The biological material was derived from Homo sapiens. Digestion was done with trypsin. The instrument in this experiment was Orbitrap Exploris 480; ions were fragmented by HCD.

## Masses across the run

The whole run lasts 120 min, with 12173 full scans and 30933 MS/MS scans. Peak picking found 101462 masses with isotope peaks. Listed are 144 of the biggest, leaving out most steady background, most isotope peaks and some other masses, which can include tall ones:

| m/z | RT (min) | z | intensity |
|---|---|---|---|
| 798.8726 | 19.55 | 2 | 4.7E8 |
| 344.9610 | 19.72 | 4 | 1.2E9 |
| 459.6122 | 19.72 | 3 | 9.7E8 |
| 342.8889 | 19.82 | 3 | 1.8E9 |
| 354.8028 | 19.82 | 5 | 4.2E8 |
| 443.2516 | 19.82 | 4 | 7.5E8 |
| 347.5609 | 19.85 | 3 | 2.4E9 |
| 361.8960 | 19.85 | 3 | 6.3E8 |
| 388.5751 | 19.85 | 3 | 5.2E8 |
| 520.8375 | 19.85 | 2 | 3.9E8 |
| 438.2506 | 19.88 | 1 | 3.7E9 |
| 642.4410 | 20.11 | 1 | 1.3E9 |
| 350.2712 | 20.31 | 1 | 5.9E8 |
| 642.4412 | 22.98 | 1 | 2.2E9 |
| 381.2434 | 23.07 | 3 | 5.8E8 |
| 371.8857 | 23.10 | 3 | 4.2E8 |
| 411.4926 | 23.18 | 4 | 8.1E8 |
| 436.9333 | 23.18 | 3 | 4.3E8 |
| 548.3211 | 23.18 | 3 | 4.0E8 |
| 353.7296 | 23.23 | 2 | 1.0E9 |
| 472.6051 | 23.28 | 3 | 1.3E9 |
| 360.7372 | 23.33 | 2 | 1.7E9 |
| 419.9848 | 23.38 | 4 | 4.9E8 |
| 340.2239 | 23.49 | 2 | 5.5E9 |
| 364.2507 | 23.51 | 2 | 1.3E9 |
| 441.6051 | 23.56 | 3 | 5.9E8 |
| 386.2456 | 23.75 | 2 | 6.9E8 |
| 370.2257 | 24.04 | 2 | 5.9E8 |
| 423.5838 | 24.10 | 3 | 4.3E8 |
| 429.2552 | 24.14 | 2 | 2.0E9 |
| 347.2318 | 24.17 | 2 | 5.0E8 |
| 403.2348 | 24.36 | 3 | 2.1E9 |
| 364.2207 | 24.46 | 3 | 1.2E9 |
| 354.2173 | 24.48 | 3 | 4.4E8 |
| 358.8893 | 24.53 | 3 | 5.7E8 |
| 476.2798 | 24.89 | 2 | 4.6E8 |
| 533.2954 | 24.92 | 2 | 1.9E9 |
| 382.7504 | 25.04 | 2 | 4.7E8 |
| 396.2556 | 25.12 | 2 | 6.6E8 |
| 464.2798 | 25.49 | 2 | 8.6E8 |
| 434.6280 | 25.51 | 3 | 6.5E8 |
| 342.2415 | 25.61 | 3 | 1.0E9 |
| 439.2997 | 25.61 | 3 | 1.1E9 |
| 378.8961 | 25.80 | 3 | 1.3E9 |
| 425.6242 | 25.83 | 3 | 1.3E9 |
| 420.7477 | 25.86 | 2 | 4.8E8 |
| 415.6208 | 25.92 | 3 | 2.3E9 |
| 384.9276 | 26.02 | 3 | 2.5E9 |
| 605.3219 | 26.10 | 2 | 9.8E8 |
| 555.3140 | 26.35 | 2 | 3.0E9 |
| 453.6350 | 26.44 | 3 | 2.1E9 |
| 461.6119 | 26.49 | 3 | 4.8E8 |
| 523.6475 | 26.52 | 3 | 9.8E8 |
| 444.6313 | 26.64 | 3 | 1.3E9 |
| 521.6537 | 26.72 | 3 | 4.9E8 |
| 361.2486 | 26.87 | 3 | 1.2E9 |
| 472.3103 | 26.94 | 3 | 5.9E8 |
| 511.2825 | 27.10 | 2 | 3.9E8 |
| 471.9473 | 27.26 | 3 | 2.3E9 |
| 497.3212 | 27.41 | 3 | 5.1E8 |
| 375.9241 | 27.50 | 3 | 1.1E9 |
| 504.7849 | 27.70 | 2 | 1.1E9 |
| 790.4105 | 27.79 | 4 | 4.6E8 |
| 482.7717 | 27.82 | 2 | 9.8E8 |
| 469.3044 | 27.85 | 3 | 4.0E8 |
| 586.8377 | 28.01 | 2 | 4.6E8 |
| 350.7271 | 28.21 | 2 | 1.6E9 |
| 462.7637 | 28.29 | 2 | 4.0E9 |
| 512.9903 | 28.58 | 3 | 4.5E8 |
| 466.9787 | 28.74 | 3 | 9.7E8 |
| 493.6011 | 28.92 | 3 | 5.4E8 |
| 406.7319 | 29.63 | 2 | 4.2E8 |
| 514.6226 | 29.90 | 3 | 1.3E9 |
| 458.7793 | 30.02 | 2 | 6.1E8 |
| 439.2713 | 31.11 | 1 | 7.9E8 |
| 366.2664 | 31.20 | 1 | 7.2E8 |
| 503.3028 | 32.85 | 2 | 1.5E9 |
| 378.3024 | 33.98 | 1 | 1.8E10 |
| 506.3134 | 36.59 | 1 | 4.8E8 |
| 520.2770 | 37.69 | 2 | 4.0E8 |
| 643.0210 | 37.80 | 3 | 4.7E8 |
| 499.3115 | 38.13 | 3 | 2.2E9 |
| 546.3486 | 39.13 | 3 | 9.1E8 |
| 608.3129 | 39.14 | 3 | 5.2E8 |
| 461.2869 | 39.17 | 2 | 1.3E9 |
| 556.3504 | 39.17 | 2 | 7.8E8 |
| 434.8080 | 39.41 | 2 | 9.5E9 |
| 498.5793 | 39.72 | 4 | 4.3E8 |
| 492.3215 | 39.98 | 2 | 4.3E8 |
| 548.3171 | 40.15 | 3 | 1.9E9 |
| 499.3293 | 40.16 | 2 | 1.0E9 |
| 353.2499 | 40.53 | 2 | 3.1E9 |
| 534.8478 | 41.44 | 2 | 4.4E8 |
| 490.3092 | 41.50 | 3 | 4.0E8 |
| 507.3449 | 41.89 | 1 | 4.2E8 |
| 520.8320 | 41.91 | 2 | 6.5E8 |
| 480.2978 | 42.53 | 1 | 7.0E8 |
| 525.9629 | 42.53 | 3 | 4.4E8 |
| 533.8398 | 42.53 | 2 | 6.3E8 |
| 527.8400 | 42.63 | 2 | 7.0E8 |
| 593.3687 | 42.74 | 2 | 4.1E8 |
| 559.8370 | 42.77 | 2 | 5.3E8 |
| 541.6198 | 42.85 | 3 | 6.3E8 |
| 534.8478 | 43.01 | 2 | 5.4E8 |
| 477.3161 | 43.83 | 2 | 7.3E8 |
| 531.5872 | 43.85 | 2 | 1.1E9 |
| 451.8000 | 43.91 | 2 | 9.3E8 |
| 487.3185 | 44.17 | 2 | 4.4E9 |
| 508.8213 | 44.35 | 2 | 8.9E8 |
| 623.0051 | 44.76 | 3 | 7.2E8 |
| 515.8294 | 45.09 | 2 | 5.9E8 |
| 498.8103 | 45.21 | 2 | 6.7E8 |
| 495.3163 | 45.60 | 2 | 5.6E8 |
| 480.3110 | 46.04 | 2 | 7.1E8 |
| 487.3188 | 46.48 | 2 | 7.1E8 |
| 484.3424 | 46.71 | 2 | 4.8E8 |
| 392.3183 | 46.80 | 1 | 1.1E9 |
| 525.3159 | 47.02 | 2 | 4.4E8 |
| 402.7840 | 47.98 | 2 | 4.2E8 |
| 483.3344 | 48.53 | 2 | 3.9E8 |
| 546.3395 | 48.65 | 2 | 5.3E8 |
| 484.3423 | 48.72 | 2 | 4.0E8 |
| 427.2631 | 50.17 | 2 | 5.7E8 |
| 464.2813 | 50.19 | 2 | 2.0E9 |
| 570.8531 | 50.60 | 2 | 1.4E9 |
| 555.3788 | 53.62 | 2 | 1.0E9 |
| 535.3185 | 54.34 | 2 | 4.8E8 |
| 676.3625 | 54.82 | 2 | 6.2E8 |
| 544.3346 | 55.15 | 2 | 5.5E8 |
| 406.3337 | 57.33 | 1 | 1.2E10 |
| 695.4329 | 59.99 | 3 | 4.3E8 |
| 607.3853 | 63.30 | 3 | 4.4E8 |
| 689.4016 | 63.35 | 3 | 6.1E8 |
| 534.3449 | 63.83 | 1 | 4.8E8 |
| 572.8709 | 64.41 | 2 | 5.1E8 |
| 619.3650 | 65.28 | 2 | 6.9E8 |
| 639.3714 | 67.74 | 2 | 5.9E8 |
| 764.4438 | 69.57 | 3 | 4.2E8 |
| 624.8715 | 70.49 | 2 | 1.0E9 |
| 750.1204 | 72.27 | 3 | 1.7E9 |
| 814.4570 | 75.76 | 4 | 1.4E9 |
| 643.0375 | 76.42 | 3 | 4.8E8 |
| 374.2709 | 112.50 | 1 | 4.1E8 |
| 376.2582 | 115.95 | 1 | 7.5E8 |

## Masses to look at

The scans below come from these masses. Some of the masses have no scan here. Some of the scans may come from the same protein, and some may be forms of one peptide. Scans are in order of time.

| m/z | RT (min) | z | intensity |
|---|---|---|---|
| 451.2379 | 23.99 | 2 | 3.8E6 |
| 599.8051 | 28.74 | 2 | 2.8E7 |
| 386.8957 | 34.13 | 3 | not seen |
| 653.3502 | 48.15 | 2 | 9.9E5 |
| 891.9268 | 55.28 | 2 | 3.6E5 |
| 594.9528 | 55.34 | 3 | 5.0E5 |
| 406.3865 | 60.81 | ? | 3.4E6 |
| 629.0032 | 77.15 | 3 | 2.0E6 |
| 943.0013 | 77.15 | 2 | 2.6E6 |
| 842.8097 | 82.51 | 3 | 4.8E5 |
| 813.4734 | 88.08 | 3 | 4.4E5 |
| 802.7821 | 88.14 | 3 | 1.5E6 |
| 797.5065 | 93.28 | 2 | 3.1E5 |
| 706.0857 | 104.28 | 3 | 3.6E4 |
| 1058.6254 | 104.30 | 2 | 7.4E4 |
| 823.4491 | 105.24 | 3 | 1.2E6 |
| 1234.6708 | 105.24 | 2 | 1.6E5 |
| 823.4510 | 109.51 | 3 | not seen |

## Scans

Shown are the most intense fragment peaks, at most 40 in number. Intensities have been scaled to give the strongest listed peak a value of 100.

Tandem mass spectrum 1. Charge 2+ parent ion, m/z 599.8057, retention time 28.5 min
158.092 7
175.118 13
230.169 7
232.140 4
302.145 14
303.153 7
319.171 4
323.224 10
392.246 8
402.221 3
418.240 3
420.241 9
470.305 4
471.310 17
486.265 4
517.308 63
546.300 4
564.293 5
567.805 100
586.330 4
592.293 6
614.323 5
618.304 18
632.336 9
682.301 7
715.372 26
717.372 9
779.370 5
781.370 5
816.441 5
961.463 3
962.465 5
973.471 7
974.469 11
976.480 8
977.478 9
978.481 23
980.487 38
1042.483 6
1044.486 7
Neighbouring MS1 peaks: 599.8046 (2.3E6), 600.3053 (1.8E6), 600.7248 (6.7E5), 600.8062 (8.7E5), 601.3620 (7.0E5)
Interpreted peaks: 175.118 [y1 +R] | 232.140 [y2 +G] | 319.171 [y3 +S] | 418.240 [y4 +V] | 517.308 [y5 +V] | 632.336 [y6 +D] | 779.370 [y7 +M[Oxidation]] | 420.241 [b1 +[TMTpro]-D] | 682.301 [b3 +M[Oxidation]D] | 781.370 [b4 +V] | 158.092 [y1-NH3] | 302.145 [y3-NH3] | 614.323 [y6-H2O] | 715.372 [y7-CH4SO] | 618.304 [b3-CH4SO] | 717.372 [b4-CH4SO] | 816.441 [b5-CH4SO] | 392.246 [a1] | 567.805 [precursor-CH4SO++]
Top hit: [TMTpro]-DM[Oxidation]DVVSGR
Probability: 0.99
From: Fibulin-5 (FBLN5, Q9UBX5)

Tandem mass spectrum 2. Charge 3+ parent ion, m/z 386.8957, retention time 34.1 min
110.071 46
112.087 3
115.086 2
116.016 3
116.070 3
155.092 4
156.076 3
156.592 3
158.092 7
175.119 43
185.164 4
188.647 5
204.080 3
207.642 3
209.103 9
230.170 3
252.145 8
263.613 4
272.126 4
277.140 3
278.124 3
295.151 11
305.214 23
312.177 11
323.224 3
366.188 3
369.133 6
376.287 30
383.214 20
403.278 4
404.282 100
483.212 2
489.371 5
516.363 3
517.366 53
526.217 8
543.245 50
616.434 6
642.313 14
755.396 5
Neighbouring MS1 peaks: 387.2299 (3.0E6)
Interpreted peaks: 175.119 [y1 +R] | 312.177 [y2 +H] | 156.592 [y2++] | 383.214 [y3 +A] | 543.245 [y4 +C[Carbamidomethyl]] | 272.126 [y4++] | 642.313 [y5 +V] | 755.396 [y6 +L] | 404.282 [b1 +[TMTpro]-V] | 517.366 [b2 +L] | 616.434 [b3 +V] | 158.092 [y1-NH3] | 295.151 [y2-NH3] | 366.188 [y3-NH3] | 526.217 [y4-NH3] | 263.613 [y4-NH3++] | 376.287 [a1] | 489.371 [a2] | 209.103 [internal AH] | 369.133 [internal C[Carbamidomethyl]AH] | 110.071 [H immonium] | 112.087 [R-NH3 immonium] | 305.214 [whole tag]
Top hit: [TMTpro]-VLVC[Carbamidomethyl]AHR
Probability: 0.99
From: Integrin alpha-3 (ITGA3, P26006)

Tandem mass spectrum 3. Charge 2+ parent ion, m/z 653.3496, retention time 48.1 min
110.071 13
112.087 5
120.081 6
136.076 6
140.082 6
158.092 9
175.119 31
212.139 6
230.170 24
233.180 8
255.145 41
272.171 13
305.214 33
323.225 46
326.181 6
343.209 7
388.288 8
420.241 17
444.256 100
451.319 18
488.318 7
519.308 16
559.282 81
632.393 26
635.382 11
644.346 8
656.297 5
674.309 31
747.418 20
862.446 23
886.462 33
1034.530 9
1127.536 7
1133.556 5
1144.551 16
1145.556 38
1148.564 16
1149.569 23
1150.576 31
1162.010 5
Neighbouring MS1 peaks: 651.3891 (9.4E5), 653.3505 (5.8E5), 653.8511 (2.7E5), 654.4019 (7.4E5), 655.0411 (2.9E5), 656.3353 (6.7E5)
Interpreted peaks: 175.119 [y1 +R] | 272.171 [y2 +P] | 343.209 [y3 +A] | 444.256 [y4 +T] | 559.282 [y5 +D] | 674.309 [y6 +N[Deamidated]] | 886.462 [y8 +VL] | 420.241 [b1 +[TMTpro]-D] | 519.308 [b2 +V] | 632.393 [b3 +L] | 747.418 [b4 +N[Deamidated]] | 862.446 [b5 +D] | 1034.530 [b7 +TA] | 158.092 [y1-NH3] | 255.145 [y2-NH3] | 326.181 [y3-NH3] | 656.297 [y6-H2O] | 644.346 [precursor-H2O++] | 112.087 [R-NH3 immonium] | 305.214 [whole tag]
Top hit: [TMTpro]-DVLN[Deamidated]DTAPR
Probability: 0.99
From: Glutamine--tRNA ligase (QARS1, P47897)

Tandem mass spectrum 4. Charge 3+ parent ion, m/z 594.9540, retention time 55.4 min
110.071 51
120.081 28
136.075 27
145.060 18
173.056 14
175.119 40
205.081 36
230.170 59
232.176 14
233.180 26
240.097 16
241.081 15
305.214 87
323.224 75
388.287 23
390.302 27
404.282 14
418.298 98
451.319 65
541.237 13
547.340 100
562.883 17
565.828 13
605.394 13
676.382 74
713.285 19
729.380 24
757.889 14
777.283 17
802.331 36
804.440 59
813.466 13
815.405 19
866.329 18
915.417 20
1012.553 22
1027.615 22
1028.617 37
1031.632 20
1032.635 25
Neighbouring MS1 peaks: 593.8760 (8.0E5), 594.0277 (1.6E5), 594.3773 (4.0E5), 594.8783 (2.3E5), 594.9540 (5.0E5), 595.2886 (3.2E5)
Interpreted peaks: 205.081 [y2 +DA] | 866.329 [y8] | 418.298 [b1 +[TMTpro]-L] | 547.340 [b2 +E] | 676.382 [b3 +E] | 804.440 [b4 +Q] | 565.828 [b7++ +LGR] | 802.331 [y8-CH4SO] | 915.417 [y9-CH4SO] | 390.302 [a1] | 305.214 [whole tag]
Top hit: [TMTpro]-LEEQLGRM[Oxidation]EN[Deamidated]GDA
Probability: 0.95
From: Coronin-1B (CORO1B, Q9BR76)

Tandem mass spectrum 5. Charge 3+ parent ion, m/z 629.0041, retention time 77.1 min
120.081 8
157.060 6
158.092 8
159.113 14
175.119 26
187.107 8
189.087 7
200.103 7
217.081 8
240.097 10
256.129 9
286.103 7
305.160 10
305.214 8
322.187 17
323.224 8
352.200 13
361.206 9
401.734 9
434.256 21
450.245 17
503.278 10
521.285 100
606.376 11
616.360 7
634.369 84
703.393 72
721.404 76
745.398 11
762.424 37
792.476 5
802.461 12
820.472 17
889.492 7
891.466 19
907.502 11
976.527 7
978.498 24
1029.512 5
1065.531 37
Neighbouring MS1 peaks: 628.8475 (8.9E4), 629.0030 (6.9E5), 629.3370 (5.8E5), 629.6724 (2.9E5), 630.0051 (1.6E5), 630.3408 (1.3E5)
Interpreted peaks: 175.119 [y1 +R] | 322.187 [y2 +F] | 450.245 [y3 +Q] | 762.424 [y6 +QLA] | 891.466 [y7 +E] | 978.498 [y8 +S] | 1065.531 [y9 +S] | 434.256 [b1 +[TMTpro]-E] | 521.285 [b2 +S] | 634.369 [b3 +I] | 721.404 [b4 +S] | 820.472 [b5 +V] | 907.502 [b6 +S] | 158.092 [y1-NH3] | 305.160 [y2-NH3] | 745.398 [y6-NH3] | 503.278 [b2-H2O] | 616.360 [b3-H2O] | 703.393 [b4-H2O] | 802.461 [b5-H2O] | 889.492 [b6-H2O] | 976.527 [b7-H2O] | 606.376 [a3] | 792.476 [a5] | 159.113 [internal SV-CO] | 187.107 [internal SV] | 189.087 [internal SE-CO] | 200.103 [internal AQ] | 217.081 [internal SE] | 120.081 [F immonium] | 305.214 [whole tag]
Top hit: [TMTpro]-ESISVSSEQLAQFR
Probability: 0.99
From: Carbonic anhydrase 1 (CA1, P00915)

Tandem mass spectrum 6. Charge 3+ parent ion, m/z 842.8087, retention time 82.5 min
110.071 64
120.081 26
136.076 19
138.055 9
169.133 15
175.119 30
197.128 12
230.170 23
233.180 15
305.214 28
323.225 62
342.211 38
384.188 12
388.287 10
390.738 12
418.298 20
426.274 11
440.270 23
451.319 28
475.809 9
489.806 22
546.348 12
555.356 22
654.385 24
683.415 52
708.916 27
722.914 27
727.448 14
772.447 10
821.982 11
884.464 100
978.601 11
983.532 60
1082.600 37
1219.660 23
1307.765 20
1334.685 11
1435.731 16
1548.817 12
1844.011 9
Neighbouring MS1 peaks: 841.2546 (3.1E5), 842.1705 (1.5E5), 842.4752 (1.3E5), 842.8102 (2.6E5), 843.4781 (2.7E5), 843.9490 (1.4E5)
Interpreted peaks: 175.119 [y1 +R] | 884.464 [y7] | 983.532 [y8 +V] | 1082.600 [y9 +V] | 1219.660 [y10 +H] | 1334.685 [y11 +D] | 1435.731 [y12 +T] | 1548.817 [y13 +L] | 1844.011 [y16 +PVV] | 418.298 [b1 +[TMTpro]-L] | 555.356 [b2 +H] | 683.415 [b3 +Q] | 342.211 [b3++] | 390.738 [b4++ +P] | 440.270 [b5++ +V] | 978.601 [b6 +V] | 489.806 [b6++] | 546.348 [b7++ +L] | 1307.765 [b9 +TD] | 654.385 [b9++] | 722.914 [b10++ +H] | 772.447 [b11++ +V] | 821.982 [b12++ +V] | 384.188 [y3-NH3] | 169.133 [internal PV-CO] | 197.128 [internal PV] | 110.071 [H immonium] | 305.214 [whole tag]
Top hit: [TMTpro]-LHQPVVLTDHVVPLC[Carbamidomethyl]LPER
Probability: 0.99
From: Coagulation factor VII (F7, P08709)

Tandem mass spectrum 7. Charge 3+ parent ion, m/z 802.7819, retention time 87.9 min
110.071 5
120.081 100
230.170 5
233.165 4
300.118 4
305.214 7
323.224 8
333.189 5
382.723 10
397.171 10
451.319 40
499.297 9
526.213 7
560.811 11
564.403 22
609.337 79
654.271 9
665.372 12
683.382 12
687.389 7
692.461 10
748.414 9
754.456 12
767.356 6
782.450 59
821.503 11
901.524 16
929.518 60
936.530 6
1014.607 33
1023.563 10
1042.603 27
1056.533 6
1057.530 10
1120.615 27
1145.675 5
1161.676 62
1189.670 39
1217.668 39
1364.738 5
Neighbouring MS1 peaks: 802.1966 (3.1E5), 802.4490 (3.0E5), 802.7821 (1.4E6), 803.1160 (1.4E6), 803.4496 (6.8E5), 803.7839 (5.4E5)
Interpreted peaks: 451.319 [y1 +K[TMTpro]] | 564.403 [y2 +L] | 692.461 [y3 +Q] | 821.503 [y4 +E] | 936.530 [y5 +D] | 1023.563 [y6 +S] | 1120.615 [y7 +P] | 560.811 [y7++] | 1217.668 [y8 +P] | 609.337 [y8++] | 1364.738 [y9 +F] | 499.297 [b5] | 683.382 [b7 +PS] | 782.450 [b8 +V] | 929.518 [b9 +F] | 1042.603 [b10 +I] | 1189.670 [b11 +F] | 665.372 [b7-H2O] | 333.189 [b7-H2O++] | 382.723 [b8-H2O++] | 754.456 [a8] | 901.524 [a9] | 1014.607 [a10] | 1161.676 [a11] | 300.118 [internal PSD] | 397.171 [internal PPSD] | 526.213 [internal PPSDE] | 654.271 [internal PPSDEQ] | 120.081 [F immonium] | 305.214 [whole tag]
Top hit: RTVAAPSVFIFPPSDEQLK[TMTpro]
Probability: 0.99
From: Immunoglobulin kappa constant (IGKC, P01834)

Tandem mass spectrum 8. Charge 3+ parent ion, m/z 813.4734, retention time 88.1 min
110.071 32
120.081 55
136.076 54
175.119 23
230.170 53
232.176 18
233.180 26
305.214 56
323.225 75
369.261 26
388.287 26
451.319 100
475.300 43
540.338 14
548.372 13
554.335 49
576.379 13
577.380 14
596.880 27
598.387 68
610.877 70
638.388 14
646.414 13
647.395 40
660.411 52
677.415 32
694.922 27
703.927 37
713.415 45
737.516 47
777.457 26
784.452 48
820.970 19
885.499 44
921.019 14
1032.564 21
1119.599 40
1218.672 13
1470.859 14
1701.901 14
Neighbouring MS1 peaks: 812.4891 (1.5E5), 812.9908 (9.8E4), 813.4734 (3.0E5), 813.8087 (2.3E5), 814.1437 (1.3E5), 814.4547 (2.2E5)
Interpreted peaks: 451.319 [y1 +K[TMTpro]] | 598.387 [y2 +F] | 713.415 [y3 +D] | 784.452 [y4 +A] | 885.499 [y5 +T] | 1032.564 [y6 +F] | 1119.599 [y7 +S] | 1218.672 [y8 +V] | 1701.901 [y13] | 737.516 [b1 +[TMTpro]-K[TMTpro]] | 369.261 [b1++] | 475.300 [b3++ +PD] | 554.335 [b5++ +GT] | 610.877 [b6++ +L] | 660.411 [b7++ +V] | 703.927 [b8++ +S] | 777.457 [b9++ +F] | 921.019 [b12++ +TAD] | 694.922 [b8-H2O++] | 120.081 [F immonium] | 305.214 [whole tag]
Top hit: [TMTpro]-K[TMTpro]PDGTLVSFTADFK[TMTpro]
Probability: 0.99
From: Out at first protein homolog (OAF, Q86UD1)

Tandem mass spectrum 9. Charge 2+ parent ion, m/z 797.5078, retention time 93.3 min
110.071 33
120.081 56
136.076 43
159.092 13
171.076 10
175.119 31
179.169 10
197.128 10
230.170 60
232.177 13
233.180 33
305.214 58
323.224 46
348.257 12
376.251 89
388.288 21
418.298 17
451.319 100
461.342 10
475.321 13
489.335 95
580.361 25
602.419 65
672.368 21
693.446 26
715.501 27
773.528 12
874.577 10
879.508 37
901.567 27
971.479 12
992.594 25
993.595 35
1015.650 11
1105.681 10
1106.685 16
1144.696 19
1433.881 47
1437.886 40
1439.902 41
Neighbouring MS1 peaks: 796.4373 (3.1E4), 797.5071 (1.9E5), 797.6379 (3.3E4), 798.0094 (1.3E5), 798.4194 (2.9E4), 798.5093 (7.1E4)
Interpreted peaks: 451.319 [y1 +K[TMTpro]] | 580.361 [y2 +E] | 693.446 [y3 +L] | 879.508 [y5 +GE] | 992.594 [y6 +L] | 1105.681 [y7 +I] | 376.251 [b1 +[TMTpro]-A] | 489.335 [b2 +L] | 602.419 [b3 +I] | 715.501 [b4 +L] | 901.567 [b6 +GE] | 348.257 [a1] | 461.342 [a2] | 305.214 [whole tag]
Top hit: [TMTpro]-ALILGELEK[TMTpro]
Probability: 0.99
From: Out at first protein homolog (OAF, Q86UD1)

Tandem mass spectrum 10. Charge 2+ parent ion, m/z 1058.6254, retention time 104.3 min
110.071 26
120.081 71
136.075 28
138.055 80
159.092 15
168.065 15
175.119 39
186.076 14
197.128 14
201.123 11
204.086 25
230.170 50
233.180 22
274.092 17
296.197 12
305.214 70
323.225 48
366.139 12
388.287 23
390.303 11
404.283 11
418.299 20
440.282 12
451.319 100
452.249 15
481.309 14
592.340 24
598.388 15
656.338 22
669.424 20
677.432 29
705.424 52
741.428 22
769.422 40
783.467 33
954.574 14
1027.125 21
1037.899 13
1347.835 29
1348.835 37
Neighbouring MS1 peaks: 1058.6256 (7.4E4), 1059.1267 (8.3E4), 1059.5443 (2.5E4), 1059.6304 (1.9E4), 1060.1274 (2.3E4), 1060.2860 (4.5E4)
Interpreted peaks: 451.319 [y1 +K[TMTpro]] | 598.388 [y2 +F] | 669.424 [y3 +A] | 783.467 [y4 +N] | 1347.835 [y10] | 452.249 [b1 +[TMTpro]-M[Oxidation]] | 656.338 [b3 +FG] | 769.422 [b4 +I] | 592.340 [b3-CH4SO] | 705.424 [b4-CH4SO] | 741.428 [a4] | 296.197 [internal PVV] | 120.081 [F immonium] | 305.214 [whole tag] | 1348.835 [y10 isotope]
Top hit: [TMTpro]-M[Oxidation]FGIPVVVAVNAFK[TMTpro]
Probability: 0.99
From: C-1-tetrahydrofolate synthase, cytoplasmic (MTHFD1, P11586)

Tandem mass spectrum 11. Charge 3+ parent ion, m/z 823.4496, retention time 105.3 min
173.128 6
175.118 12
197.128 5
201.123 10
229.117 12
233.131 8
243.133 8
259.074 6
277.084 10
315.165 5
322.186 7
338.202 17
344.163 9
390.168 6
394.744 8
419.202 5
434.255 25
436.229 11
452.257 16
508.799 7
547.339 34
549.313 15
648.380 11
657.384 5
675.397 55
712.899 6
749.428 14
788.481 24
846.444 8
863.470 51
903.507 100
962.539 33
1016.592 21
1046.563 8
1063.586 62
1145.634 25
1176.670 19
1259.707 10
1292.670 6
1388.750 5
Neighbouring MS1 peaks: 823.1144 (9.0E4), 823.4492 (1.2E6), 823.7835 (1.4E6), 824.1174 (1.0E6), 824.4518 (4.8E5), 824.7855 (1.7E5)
Interpreted peaks: 175.118 [y1 +R] | 322.186 [y2 +F] | 436.229 [y3 +N] | 549.313 [y4 +I] | 648.380 [y5 +V] | 749.428 [y6 +T] | 863.470 [y7 +N] | 962.539 [y8 +V] | 1063.586 [y9 +T] | 1176.670 [y10 +I] | 434.255 [b1 +[TMTpro]-E] | 547.339 [b2 +I] | 675.397 [b3 +Q] | 788.481 [b4 +L] | 903.507 [b5 +D] | 1016.592 [b6 +L] | 1145.634 [b7 +E] | 1292.670 [b8 +M[Oxidation]] | 419.202 [y3-NH3] | 846.444 [y7-NH3] | 1046.563 [y9-NH3] | 1259.707 [y11-CH4SO] | 1388.750 [y12-CH4SO] | 657.384 [b3-H2O] | 173.128 [internal TV-CO] | 201.123 [internal TV] | 229.117 [internal LD] | 243.133 [internal LE] | 259.074 [internal EM[Oxidation]-H2O] | 277.084 [internal EM[Oxidation]] | 315.165 [internal TVN] | 390.168 [internal LEM[Oxidation]]
Top hit: [TMTpro]-EIQLDLEM[Oxidation]ITVNTVINFR
Probability: 0.99
From: Fibulin-5 (FBLN5, Q9UBX5)

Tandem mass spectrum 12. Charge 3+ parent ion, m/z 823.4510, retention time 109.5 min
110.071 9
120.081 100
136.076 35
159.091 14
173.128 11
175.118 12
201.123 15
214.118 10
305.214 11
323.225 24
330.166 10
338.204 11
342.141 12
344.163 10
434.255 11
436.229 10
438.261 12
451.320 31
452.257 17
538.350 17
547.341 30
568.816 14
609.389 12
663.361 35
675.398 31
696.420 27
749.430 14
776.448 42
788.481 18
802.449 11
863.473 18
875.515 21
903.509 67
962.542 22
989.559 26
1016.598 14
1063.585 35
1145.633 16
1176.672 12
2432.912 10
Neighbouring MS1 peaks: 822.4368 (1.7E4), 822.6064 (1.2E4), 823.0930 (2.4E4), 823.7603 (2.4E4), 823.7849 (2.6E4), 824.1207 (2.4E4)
The same precursor as scan 11, but 4 min later. The peaks in common include that scan's b7, y1, y3, y6, y7, y8, y9 and y10.
Interpreted peaks: 175.118 [y1 +R] | 436.229 [y3 +NF] | 749.430 [y6 +TVI] | 863.473 [y7 +N] | 962.542 [y8 +V] | 1063.585 [y9 +T] | 1176.672 [y10 +I] | 434.255 [b1 +[TMTpro]-E] | 547.341 [b2 +I] | 675.398 [b3 +Q] | 788.481 [b4 +L] | 903.509 [b5 +D] | 1016.598 [b6 +L] | 1145.633 [b7 +E] | 875.515 [a5] | 173.128 [internal TV-CO] | 201.123 [internal TV] | 214.118 [internal VN] | 120.081 [F immonium] | 305.214 [whole tag]
Top hit: [TMTpro]-EIQLDLEM[Oxidation]ITVNTVINFR
Probability: 0.99
From: Fibulin-5 (FBLN5, Q9UBX5)

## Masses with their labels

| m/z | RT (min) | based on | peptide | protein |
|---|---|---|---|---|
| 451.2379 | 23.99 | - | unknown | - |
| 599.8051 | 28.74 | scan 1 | [TMTpro]-DM[Oxidation]DVVSGR | FBLN5 |
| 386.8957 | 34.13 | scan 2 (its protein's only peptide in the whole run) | [TMTpro]-VLVC[Carbamidomethyl]AHR | ITGA3 (rests on one peptide) |
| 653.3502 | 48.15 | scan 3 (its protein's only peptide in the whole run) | [TMTpro]-DVLN[Deamidated]DTAPR | QARS1 (rests on one peptide) |
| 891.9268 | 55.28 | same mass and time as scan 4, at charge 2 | [TMTpro]-LEEQLGRM[Oxidation]EN[Deamidated]GDA | CORO1B |
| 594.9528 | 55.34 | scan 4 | [TMTpro]-LEEQLGRM[Oxidation]EN[Deamidated]GDA | CORO1B |
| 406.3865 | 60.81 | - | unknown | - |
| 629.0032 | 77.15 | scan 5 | [TMTpro]-ESISVSSEQLAQFR | CA1 |
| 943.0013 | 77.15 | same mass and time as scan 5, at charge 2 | [TMTpro]-ESISVSSEQLAQFR | CA1 |
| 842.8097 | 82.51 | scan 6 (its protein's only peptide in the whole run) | [TMTpro]-LHQPVVLTDHVVPLC[Carbamidomethyl]LPER | F7 (rests on one peptide) |
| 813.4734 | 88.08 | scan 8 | [TMTpro]-K[TMTpro]PDGTLVSFTADFK[TMTpro] | OAF |
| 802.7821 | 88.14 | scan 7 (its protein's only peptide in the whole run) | RTVAAPSVFIFPPSDEQLK[TMTpro] | IGKC (rests on one peptide) |
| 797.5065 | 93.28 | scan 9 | [TMTpro]-ALILGELEK[TMTpro] | OAF |
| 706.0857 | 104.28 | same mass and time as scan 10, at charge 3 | [TMTpro]-M[Oxidation]FGIPVVVAVNAFK[TMTpro] | MTHFD1 |
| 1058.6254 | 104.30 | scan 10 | [TMTpro]-M[Oxidation]FGIPVVVAVNAFK[TMTpro] | MTHFD1 |
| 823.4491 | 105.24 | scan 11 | [TMTpro]-EIQLDLEM[Oxidation]ITVNTVINFR | FBLN5 |
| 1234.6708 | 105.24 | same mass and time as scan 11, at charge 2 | [TMTpro]-EIQLDLEM[Oxidation]ITVNTVINFR | FBLN5 |
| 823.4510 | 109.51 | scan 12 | [TMTpro]-EIQLDLEM[Oxidation]ITVNTVINFR | FBLN5 |

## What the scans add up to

- Scans 1, 11 and 12: 2 peptides of Fibulin-5 (FBLN5, Q9UBX5). These scans cover residues 352-359 and 415-432 of its 448 residues.
- Scans 8 and 9: 2 peptides of Out at first protein homolog (OAF, Q86UD1). These scans cover residues 63-76 and 84-92 of its 273 residues.